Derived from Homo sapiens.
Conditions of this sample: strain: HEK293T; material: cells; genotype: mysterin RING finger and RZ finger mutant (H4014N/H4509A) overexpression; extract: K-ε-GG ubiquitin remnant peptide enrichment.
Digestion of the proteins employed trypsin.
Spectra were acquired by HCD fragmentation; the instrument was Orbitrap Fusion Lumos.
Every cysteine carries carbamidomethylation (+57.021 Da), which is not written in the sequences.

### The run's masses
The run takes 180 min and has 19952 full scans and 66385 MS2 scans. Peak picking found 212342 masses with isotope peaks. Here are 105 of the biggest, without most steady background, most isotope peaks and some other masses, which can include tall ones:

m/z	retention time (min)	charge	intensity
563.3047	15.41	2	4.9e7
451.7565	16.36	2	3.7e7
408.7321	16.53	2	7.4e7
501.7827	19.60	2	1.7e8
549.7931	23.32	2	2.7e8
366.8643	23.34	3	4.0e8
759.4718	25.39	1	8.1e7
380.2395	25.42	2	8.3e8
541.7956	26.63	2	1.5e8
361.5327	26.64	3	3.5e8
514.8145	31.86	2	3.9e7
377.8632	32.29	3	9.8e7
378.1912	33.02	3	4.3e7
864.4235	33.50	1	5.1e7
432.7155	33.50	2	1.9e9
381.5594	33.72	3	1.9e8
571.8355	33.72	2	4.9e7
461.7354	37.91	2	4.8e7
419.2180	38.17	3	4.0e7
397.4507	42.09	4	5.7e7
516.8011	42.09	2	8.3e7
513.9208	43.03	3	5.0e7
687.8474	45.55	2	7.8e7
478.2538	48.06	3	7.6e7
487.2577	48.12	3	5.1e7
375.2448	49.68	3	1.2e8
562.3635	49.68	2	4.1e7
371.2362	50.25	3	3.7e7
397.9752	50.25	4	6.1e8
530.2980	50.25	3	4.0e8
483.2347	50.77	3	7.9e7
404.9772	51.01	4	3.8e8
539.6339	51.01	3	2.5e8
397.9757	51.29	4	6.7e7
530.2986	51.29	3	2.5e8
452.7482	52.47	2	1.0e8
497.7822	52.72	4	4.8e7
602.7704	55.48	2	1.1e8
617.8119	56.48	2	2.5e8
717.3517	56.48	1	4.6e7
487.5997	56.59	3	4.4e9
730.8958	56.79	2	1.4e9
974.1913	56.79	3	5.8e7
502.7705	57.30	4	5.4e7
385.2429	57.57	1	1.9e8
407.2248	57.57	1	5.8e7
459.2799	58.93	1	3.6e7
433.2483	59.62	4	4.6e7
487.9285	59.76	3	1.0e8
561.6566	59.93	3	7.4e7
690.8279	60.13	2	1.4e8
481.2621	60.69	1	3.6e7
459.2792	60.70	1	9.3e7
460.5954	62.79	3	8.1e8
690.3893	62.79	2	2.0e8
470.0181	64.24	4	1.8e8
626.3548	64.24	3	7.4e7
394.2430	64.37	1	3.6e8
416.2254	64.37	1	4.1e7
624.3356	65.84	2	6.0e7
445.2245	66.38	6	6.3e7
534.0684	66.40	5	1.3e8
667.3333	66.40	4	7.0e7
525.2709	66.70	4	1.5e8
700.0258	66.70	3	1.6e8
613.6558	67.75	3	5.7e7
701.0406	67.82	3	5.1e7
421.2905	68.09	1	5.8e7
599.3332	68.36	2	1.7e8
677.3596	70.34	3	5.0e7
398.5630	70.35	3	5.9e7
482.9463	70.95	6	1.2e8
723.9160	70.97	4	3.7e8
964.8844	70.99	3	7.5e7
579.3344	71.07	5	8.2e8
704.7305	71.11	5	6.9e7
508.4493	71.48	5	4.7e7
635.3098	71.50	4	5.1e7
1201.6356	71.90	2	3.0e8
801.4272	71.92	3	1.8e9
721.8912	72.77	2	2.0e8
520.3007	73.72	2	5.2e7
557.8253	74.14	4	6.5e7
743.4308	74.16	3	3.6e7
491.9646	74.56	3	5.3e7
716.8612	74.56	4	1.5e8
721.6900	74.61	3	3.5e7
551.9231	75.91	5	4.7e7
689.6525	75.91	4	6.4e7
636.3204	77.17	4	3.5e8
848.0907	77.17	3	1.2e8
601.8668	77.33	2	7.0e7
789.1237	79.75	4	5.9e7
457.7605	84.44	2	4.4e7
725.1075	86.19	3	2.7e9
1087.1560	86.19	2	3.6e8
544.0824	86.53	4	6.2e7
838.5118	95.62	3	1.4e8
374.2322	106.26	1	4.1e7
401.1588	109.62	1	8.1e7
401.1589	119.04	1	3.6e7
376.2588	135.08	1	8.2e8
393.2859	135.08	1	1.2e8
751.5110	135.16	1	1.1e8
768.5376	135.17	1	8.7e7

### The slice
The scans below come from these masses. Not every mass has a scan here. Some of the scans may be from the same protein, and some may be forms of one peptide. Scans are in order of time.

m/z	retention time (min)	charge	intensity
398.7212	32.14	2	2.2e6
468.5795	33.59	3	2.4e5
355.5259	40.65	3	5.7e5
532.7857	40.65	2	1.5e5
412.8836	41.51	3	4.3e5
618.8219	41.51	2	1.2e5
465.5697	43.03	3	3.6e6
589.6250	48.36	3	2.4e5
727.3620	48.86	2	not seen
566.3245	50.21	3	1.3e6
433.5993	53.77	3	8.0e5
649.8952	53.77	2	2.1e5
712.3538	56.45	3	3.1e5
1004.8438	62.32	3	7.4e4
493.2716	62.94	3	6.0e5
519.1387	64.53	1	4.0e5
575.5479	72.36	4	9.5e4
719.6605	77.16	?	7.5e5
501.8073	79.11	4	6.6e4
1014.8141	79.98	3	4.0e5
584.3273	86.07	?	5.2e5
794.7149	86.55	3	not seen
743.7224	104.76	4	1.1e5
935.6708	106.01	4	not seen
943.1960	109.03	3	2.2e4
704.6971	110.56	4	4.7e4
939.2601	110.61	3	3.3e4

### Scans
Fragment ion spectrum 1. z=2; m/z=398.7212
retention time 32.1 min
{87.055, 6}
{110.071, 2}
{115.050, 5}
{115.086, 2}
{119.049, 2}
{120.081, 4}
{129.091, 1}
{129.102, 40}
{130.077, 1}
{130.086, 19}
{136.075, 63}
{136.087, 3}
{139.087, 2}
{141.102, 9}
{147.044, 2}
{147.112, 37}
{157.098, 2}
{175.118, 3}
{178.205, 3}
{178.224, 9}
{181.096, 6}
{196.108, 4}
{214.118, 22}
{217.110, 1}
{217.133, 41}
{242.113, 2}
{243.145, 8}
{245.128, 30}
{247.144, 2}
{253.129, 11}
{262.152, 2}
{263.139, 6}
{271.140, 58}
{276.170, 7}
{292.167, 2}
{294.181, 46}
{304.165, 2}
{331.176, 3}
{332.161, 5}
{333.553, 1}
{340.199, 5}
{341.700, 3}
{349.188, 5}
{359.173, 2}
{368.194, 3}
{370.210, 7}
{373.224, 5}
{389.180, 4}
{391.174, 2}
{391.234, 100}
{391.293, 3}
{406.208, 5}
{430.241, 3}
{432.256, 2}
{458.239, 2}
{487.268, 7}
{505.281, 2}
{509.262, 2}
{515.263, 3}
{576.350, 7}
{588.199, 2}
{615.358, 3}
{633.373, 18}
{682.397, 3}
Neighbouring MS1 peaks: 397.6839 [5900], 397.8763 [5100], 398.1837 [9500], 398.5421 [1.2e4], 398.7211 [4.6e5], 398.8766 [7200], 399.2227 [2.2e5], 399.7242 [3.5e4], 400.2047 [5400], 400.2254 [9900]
Hits: no peptide assigned

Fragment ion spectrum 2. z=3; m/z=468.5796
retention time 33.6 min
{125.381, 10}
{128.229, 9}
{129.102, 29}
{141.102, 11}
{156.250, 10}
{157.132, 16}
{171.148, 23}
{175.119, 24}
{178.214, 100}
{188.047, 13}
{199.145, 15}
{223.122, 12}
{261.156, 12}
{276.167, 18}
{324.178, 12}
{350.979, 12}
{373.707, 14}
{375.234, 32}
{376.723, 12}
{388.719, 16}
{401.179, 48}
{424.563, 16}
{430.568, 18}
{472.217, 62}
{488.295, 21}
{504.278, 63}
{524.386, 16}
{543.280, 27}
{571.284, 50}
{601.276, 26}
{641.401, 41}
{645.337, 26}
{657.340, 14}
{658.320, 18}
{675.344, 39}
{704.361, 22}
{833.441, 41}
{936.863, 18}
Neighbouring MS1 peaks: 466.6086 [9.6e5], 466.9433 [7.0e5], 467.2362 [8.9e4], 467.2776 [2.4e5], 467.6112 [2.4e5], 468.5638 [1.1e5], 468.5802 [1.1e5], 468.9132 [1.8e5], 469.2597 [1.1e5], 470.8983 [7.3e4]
Hits:
- REDAVSK(+114.04)EVTR | almost certain
From: Translocon-associated protein subunit gamma (SSR3, Q9UNL2)
Peaks accounted for:
175.119 → y1
276.167 → y2
373.707 → y5++
375.234 → y3
401.179 → b3
472.217 → b4
504.278 → y4
571.284 → b5
658.320 → b6
833.441 → y6

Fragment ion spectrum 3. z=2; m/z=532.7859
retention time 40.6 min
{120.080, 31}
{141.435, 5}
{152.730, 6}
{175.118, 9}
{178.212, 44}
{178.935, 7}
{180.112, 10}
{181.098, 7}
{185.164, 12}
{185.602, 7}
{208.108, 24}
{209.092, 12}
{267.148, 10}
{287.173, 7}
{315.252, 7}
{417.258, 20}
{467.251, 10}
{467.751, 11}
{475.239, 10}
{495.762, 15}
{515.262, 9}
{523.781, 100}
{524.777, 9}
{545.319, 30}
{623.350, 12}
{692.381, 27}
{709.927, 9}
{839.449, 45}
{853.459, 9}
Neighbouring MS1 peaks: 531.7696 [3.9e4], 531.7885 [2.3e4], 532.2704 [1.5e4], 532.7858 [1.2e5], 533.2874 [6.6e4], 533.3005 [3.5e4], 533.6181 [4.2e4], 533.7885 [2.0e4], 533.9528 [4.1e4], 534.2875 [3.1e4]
Hits:
- QPFFQK(+114.04)R | almost certain
From: Protein SET (SET, Q01105) (or a close relative)
Peaks accounted for:
120.080 → Imm-F
175.118 → y1
208.108 → b2-H2O
209.092 → b2-NH3
417.258 → y2
523.781 → parent-H2O++
545.319 → y3
692.381 → y4
839.449 → y5

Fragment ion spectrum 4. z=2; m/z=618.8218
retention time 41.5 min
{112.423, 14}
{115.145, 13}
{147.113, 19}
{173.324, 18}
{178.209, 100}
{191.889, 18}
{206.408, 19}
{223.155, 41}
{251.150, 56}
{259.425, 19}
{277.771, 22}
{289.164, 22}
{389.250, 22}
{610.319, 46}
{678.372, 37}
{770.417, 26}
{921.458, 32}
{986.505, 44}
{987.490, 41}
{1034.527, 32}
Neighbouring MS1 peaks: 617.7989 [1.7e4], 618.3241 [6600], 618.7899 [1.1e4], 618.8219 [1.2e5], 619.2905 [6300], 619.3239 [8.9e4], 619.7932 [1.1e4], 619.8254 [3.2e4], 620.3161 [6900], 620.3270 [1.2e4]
Hits:
- HLTDAYFK(+114.04)K | highly likely
From: Large ribosomal subunit protein eL6 (RPL6, Q02878)
Peaks accounted for:
147.113 → y1
223.155 → a2
251.150 → b2
389.250 → y2
770.417 → y5

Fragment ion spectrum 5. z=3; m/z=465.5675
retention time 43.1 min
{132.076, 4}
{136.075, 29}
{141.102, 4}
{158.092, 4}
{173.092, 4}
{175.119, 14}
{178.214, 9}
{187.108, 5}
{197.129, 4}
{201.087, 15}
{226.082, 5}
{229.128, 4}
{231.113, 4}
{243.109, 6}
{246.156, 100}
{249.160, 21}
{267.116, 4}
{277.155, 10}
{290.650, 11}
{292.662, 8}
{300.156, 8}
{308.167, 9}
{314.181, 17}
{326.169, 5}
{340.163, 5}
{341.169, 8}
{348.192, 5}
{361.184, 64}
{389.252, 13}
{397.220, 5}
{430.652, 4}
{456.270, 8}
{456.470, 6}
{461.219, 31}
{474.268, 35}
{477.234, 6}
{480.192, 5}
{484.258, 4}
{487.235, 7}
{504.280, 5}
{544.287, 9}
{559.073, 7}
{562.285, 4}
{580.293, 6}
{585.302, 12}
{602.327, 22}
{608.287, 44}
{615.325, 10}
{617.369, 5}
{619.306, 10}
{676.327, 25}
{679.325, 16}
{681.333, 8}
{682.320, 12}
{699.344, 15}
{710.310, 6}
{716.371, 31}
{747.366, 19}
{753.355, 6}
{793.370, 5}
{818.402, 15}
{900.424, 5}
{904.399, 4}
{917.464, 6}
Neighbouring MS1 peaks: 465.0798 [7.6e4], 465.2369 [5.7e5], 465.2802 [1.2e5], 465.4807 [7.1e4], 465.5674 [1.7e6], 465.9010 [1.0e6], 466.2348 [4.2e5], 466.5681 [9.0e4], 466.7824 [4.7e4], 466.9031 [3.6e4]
Hits:
- K(+114.04)AM(+15.99)FANQLDAR | almost certain
From: Fanconi anemia group I protein (FANCI, Q9NVI1)
Peaks accounted for:
158.092 → y1-NH3
175.119 → y1
229.128 → y2-NH3
231.113 → b3++
243.109 → internal-NQ
246.156 → y2
292.662 → y5-H2O++
300.156 → internal-LDA
314.181 → b2
340.163 → b5++
361.184 → y3
397.220 → b3-CH4SO
461.219 → b3
474.268 → y4
480.192 → internal-M(+15.99)FAN
544.287 → b4-CH4SO
580.293 → a4
585.302 → y5-NH3
602.327 → y5
608.287 → b4
615.325 → b5-CH4SO
679.325 → b5
699.344 → y6-NH3
716.371 → y6
793.370 → b6
904.399 → b7-NH3

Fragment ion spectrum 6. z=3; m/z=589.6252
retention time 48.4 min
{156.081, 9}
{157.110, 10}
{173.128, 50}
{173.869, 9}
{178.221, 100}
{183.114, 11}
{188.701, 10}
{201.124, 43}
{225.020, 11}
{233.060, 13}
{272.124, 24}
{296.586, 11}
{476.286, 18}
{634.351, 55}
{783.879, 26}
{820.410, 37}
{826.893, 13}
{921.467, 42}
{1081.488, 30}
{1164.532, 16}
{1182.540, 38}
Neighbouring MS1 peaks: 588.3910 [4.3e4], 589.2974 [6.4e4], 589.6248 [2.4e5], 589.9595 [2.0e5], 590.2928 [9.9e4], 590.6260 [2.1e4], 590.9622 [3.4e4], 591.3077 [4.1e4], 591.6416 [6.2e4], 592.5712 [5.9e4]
Hits:
- VTVGDITCTGEGTSK(+114.04)K | highly likely
From: Interferon-inducible double-stranded RNA-dependent protein kinase activator A (PRKRA, O75569)
Peaks accounted for:
173.128 → a2
183.114 → b2-H2O
201.124 → b2
272.124 → internal-VGD
476.286 → y3
634.351 → y5
783.879 → y14++
820.410 → y7
921.467 → y8
1081.488 → y9
1164.532 → y10-H2O
1182.540 → y10

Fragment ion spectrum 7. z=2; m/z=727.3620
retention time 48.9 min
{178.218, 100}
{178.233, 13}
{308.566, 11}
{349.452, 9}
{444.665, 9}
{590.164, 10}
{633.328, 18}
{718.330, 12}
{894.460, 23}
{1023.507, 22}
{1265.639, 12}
Hits:
- TSK(+114.04)EGVDESFIK | highly likely
From: HEAT repeat-containing protein 1 (HEATR1, Q9H583)
Peaks accounted for:
633.328 → y10++
894.460 → y8
1023.507 → y9
1265.639 → y10

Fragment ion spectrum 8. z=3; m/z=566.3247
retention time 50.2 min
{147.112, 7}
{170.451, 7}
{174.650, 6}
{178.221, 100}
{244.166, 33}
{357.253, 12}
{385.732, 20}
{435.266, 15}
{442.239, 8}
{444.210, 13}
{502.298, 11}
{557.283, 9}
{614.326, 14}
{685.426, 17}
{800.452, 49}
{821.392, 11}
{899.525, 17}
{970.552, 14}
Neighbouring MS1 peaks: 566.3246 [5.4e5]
Hits:
- K(+114.04)IDQKAVDSQILPK | about even
- KIDQK(+114.04)AVDSQILPK | about even
The doubt is over which residue is modified.
From: Large ribosomal subunit protein eL6 (RPL6, Q02878)
Peaks accounted for, assuming the first:
147.112 → y1
244.166 → y2
357.253 → y3
444.210 → internal-DSQI
614.326 → b10++
685.426 → y6
800.452 → y7
899.525 → y8
970.552 → y9

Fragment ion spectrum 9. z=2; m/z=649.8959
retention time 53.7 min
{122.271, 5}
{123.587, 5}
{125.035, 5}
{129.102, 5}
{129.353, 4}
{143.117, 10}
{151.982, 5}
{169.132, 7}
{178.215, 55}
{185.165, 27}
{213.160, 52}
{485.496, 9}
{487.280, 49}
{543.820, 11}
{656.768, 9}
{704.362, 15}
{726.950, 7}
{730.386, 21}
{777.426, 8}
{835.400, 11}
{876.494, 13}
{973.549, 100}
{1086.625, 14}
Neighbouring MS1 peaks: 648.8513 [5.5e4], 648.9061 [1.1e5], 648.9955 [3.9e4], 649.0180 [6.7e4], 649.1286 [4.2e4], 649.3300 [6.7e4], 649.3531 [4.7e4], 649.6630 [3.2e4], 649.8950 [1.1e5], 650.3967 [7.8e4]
Hits:
- VLIPVK(+114.04)QYPK | highly likely
From: KH domain-containing, RNA-binding, signal transduction-associated protein 1 (KHDRBS1, Q07666) (or a close relative)
Peaks accounted for:
129.102 → y1-H2O
185.165 → a2
213.160 → b2
487.280 → y7++
543.820 → y8++
730.386 → internal-PVK(+114.04)QY
777.426 → y5
876.494 → y6
973.549 → y7
1086.625 → y8

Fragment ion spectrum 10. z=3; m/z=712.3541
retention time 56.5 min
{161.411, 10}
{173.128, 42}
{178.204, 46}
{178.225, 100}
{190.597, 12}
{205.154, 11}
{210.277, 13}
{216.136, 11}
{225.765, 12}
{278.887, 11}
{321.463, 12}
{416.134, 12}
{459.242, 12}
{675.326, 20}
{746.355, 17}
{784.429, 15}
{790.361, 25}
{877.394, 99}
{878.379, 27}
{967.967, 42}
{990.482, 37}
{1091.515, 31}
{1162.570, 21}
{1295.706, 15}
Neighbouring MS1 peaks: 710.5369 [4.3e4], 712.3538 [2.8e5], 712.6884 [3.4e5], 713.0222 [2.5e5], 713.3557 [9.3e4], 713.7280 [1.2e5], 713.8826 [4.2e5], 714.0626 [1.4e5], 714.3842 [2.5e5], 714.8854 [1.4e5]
Hits:
- SLPSASTSK(+114.04)ATISDEEIER | highly likely
From: Charged multivesicular body protein 2b (CHMP2B, Q9UQN3)
Peaks accounted for:
173.128 → a2
675.326 → y5
746.355 → y12++
790.361 → y6
877.394 → y7
967.967 → y17++
990.482 → y8
1091.515 → y9
1162.570 → y10

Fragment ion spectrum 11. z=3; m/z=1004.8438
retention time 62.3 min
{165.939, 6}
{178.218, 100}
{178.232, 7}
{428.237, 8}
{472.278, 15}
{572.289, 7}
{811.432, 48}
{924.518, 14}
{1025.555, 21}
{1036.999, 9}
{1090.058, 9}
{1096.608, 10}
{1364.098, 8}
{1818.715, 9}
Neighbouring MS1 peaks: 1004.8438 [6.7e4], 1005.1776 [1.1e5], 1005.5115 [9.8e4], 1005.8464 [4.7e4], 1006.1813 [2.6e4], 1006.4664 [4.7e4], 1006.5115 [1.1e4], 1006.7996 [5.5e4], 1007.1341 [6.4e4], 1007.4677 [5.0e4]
Hits:
- LK(+114.04)GQVSQETLSEEASSQATLPNQPVEK | about even
From: Fanconi anemia group I protein (FANCI, Q9NVI1), if the peptide is right
Peaks accounted for:
428.237 → b7++
472.278 → y4
811.432 → y7
924.518 → y8
1025.555 → y9
1096.608 → y10

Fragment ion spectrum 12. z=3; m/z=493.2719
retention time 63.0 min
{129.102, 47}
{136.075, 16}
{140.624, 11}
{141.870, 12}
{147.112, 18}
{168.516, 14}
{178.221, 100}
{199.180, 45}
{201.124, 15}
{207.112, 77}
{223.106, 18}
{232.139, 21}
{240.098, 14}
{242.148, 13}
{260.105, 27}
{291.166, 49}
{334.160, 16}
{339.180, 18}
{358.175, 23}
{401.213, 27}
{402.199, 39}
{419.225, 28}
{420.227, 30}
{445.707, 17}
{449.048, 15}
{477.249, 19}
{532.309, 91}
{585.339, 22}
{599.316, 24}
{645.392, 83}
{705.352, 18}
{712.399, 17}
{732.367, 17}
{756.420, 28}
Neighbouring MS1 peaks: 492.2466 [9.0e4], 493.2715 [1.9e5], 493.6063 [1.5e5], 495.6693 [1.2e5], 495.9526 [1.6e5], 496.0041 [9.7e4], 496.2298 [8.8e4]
Hits:
- SFK(+114.04)DLQLLQGSK | almost certain
From: Fanconi anemia group I protein (FANCI, Q9NVI1)
Peaks accounted for:
129.102 → y1-H2O
147.112 → y1
207.112 → a2
242.148 → internal-LQ
291.166 → y3
358.175 → internal-K(+114.04)D
401.213 → y4-H2O
402.199 → y4-NH3
419.225 → y4
477.249 → b3
532.309 → y5
599.316 → internal-K(+114.04)DLQ
645.392 → y6
705.352 → b5
756.420 → y7-NH3

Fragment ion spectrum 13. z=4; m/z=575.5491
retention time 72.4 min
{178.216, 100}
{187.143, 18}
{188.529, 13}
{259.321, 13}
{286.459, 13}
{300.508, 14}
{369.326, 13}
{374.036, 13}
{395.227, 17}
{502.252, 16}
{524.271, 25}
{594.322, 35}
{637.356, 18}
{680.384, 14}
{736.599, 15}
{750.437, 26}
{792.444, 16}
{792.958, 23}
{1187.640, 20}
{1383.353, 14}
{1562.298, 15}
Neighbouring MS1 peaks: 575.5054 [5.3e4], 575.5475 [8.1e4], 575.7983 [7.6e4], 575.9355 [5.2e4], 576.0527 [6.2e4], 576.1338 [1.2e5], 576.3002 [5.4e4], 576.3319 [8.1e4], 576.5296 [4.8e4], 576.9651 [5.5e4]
Hits:
- MPNQHACK(+114.04)LGANILLETFK | about even
From: Fanconi anemia group I protein (FANCI, Q9NVI1), if the peptide is right
Peaks accounted for:
395.227 → y3
524.271 → y4
637.356 → y5
750.437 → y6

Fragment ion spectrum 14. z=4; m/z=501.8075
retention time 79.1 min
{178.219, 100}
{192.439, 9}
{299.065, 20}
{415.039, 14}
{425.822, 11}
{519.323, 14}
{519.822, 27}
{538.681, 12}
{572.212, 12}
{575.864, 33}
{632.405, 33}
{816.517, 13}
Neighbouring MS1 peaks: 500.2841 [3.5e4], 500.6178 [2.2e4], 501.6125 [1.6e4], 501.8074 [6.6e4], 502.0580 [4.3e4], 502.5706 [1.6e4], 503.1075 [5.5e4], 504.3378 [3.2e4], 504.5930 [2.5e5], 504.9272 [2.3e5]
Hits:
- ASITPGTILIILTGRHRGK | about even
From: Large ribosomal subunit protein eL6 (RPL6, Q02878), if the peptide is right
Peaks accounted for:
519.323 → y9++
575.864 → y10++
632.405 → y11++
816.517 → y15++

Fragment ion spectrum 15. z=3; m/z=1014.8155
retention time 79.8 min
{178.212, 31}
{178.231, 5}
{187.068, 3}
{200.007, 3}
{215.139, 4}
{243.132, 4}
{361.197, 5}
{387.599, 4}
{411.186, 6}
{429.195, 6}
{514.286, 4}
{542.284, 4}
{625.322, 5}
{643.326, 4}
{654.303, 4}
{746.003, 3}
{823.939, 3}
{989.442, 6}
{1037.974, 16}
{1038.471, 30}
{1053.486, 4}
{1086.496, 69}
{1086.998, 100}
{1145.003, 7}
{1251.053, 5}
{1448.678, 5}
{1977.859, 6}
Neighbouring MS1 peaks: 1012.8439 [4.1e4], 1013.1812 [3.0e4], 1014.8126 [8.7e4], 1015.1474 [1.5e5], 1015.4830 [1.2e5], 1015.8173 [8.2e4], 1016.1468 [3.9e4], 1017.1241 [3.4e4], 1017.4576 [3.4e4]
Hits:
- ELADITLDPPPNCSAGPK(+114.04)GDNIYEWR | highly likely
From: Ubiquitin-conjugating enzyme E2 E1 (UBE2E1, P51965)
Peaks accounted for:
187.068 → internal-AD
215.139 → a2
243.132 → b2
361.197 → y2
411.186 → b4-H2O
429.195 → b4
514.286 → a5
542.284 → b5
625.322 → b6-H2O
643.326 → b6
989.442 → y16++
1037.974 → y17++
1038.471 → y17++ 13C
1086.496 → y18++
1086.998 → y18++ 13C
1251.053 → y21++
1448.678 → y11
1977.859 → y16

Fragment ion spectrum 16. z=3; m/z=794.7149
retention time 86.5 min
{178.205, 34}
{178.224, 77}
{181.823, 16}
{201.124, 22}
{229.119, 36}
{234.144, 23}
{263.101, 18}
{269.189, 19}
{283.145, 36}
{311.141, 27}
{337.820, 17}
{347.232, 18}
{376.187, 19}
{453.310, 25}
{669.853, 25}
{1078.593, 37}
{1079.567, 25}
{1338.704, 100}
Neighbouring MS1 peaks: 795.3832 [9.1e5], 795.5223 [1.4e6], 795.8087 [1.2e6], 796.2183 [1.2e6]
Hits:
- IDFYFDENPYFENK(+114.04)VLSK | highly likely
From: Protein SET (SET, Q01105)
Peaks accounted for:
201.124 → a2
229.119 → b2
234.144 → y2
263.101 → internal-DF
283.145 → internal-FY-CO
311.141 → internal-FY
347.232 → y3
376.187 → b3
669.853 → y10++
1078.593 → y8
1338.704 → y10

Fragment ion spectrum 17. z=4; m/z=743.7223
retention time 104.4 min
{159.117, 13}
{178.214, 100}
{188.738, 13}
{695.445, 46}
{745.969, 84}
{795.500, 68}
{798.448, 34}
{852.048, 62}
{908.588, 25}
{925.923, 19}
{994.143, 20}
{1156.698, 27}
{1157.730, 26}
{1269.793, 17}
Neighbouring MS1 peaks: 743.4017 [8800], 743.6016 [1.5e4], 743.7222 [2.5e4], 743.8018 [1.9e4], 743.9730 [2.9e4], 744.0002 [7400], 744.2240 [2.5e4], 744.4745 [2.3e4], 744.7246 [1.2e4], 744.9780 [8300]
Hits:
- VVFLKQLASGLLLVTGPLVLNRVPLRR | about even
From: Large ribosomal subunit protein eL6 (RPL6, Q02878), if the peptide is right
Peaks accounted for:
695.445 → y12++
745.969 → y13++
795.500 → y14++
852.048 → y15++
908.588 → y16++
1156.698 → b11
1157.730 → b22-H2O++
1269.793 → b12

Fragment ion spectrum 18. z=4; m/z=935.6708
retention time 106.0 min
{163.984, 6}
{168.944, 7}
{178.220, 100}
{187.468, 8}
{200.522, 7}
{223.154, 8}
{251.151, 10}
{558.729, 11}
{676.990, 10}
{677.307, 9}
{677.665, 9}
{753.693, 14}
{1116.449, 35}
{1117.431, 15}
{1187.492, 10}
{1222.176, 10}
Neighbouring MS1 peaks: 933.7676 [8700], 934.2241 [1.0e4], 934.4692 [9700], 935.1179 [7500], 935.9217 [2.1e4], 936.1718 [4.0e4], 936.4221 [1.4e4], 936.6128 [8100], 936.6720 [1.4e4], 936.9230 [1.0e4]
Hits: not identified

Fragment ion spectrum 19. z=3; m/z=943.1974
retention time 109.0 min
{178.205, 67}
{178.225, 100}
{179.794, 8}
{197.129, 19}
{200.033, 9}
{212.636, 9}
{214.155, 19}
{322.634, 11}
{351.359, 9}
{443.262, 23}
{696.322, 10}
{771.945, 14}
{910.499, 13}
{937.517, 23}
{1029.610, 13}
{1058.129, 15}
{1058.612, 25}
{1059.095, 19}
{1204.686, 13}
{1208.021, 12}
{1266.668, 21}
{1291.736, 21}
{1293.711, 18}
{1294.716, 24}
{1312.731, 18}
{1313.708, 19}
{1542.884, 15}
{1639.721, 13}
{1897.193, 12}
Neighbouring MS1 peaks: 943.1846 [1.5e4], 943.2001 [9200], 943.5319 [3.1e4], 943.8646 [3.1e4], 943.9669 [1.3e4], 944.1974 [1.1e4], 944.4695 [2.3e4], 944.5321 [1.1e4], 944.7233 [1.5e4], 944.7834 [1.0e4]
Hits:
- QLDENISLFLIHLSPYFLLKPAQK | about even
From: HEAT repeat-containing protein 1 (HEATR1, Q9H583), if the peptide is right
Peaks accounted for:
214.155 → a2
443.262 → y4
696.322 → b6-NH3
937.517 → parent-NH3+++
1058.129 → y18++
1204.686 → y10
1291.736 → y11
1293.711 → y22++

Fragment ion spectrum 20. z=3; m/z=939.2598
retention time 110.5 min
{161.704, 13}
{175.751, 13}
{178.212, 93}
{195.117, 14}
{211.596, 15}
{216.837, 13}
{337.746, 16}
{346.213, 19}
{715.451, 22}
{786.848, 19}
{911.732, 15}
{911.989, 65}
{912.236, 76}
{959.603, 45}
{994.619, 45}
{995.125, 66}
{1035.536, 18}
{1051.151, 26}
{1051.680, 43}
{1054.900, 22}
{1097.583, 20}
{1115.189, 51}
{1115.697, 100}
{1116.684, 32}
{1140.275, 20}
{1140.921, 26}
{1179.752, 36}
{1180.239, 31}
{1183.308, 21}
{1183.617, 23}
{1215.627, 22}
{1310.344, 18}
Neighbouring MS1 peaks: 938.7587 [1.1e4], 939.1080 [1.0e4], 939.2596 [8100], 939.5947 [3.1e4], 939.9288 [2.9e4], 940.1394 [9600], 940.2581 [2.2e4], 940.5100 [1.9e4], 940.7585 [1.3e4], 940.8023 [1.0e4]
Hits:
- VVFLKQLASGLLLVTGPLVLNRVPLR | about even
From: Large ribosomal subunit protein eL6 (RPL6, Q02878), if the peptide is right
Peaks accounted for:
346.213 → b3
715.451 → b6
994.619 → y19++
995.125 → y19++ 13C
1051.151 → y20++
1115.189 → y21++
1115.697 → y21++ 13C

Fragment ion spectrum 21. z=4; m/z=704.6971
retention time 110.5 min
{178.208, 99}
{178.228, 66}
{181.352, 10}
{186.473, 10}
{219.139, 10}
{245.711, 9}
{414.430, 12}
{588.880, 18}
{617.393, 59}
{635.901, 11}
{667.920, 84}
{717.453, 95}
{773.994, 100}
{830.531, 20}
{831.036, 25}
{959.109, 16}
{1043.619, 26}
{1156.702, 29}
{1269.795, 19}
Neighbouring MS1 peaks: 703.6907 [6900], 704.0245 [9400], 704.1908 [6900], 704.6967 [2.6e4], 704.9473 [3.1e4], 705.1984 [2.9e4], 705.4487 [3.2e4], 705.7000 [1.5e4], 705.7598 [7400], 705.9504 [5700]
Hits:
- VVFLKQLASGLLLVTGPLVLNRVPLR | highly likely
From: Large ribosomal subunit protein eL6 (RPL6, Q02878)
Peaks accounted for:
588.880 → y10++
617.393 → y11++
667.920 → y12++
717.453 → y13++
773.994 → y14++
830.531 → y15++
831.036 → y15++ 13C
959.109 → y18++
1043.619 → b10
1156.702 → b11
1269.795 → b12

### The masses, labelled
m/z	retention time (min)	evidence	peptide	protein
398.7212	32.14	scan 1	no label	-
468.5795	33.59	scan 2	REDAVSK(+114.04)EVTR	SSR3
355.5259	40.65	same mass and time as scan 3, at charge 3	QPFFQK(+114.04)R	SET (or a close relative)
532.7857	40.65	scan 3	QPFFQK(+114.04)R	SET (or a close relative)
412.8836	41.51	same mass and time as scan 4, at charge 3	HLTDAYFK(+114.04)K	RPL6
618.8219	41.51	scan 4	HLTDAYFK(+114.04)K	RPL6
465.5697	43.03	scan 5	K(+114.04)AM(+15.99)FANQLDAR	FANCI
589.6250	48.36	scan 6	VTVGDITCTGEGTSK(+114.04)K	PRKRA
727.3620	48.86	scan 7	TSK(+114.04)EGVDESFIK	HEATR1
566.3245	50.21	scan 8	K(+114.04)IDQKAVDSQILPK (site uncertain)	RPL6
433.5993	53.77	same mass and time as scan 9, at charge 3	VLIPVK(+114.04)QYPK	KHDRBS1 (or a close relative)
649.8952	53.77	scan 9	VLIPVK(+114.04)QYPK	KHDRBS1 (or a close relative)
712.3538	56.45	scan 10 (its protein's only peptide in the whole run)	SLPSASTSK(+114.04)ATISDEEIER	CHMP2B (rests on one peptide)
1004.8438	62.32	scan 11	LK(+114.04)GQVSQETLSEEASSQATLPNQPVEK (uncertain)	FANCI, if the peptide is right
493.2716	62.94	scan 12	SFK(+114.04)DLQLLQGSK	FANCI
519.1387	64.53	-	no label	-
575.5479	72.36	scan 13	MPNQHACK(+114.04)LGANILLETFK (uncertain)	FANCI, if the peptide is right
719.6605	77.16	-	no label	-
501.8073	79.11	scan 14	ASITPGTILIILTGRHRGK (uncertain)	RPL6, if the peptide is right
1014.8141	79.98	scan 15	ELADITLDPPPNCSAGPK(+114.04)GDNIYEWR	UBE2E1
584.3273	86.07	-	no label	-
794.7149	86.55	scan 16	IDFYFDENPYFENK(+114.04)VLSK	SET
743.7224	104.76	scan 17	VVFLKQLASGLLLVTGPLVLNRVPLRR (uncertain)	RPL6, if the peptide is right
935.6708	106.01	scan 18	no label	-
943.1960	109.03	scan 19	QLDENISLFLIHLSPYFLLKPAQK (uncertain)	HEATR1, if the peptide is right
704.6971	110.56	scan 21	VVFLKQLASGLLLVTGPLVLNRVPLR	RPL6
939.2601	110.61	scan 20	VVFLKQLASGLLLVTGPLVLNRVPLR (uncertain)	RPL6, if the peptide is right

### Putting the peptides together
- Scans 3 and 16: 2 peptides of Protein SET (SET, Q01105). These scans cover residues 78-84 and 137-154 of its 290 residues. 1 of the peptides could also come from a close relative.
- Scans 4, 8 and 21: 3 peptides of Large ribosomal subunit protein eL6 (RPL6, Q02878). These scans cover residues 162-187, 211-219 and 247-260 of its 288 residues. Scans 14, 17 and 20 may belong here too.
- Scans 5 and 12: 2 peptides of Fanconi anemia group I protein (FANCI, Q9NVI1). These scans cover residues 337-348 and 523-533 of its 1328 residues. Scans 11 and 13 may belong here too.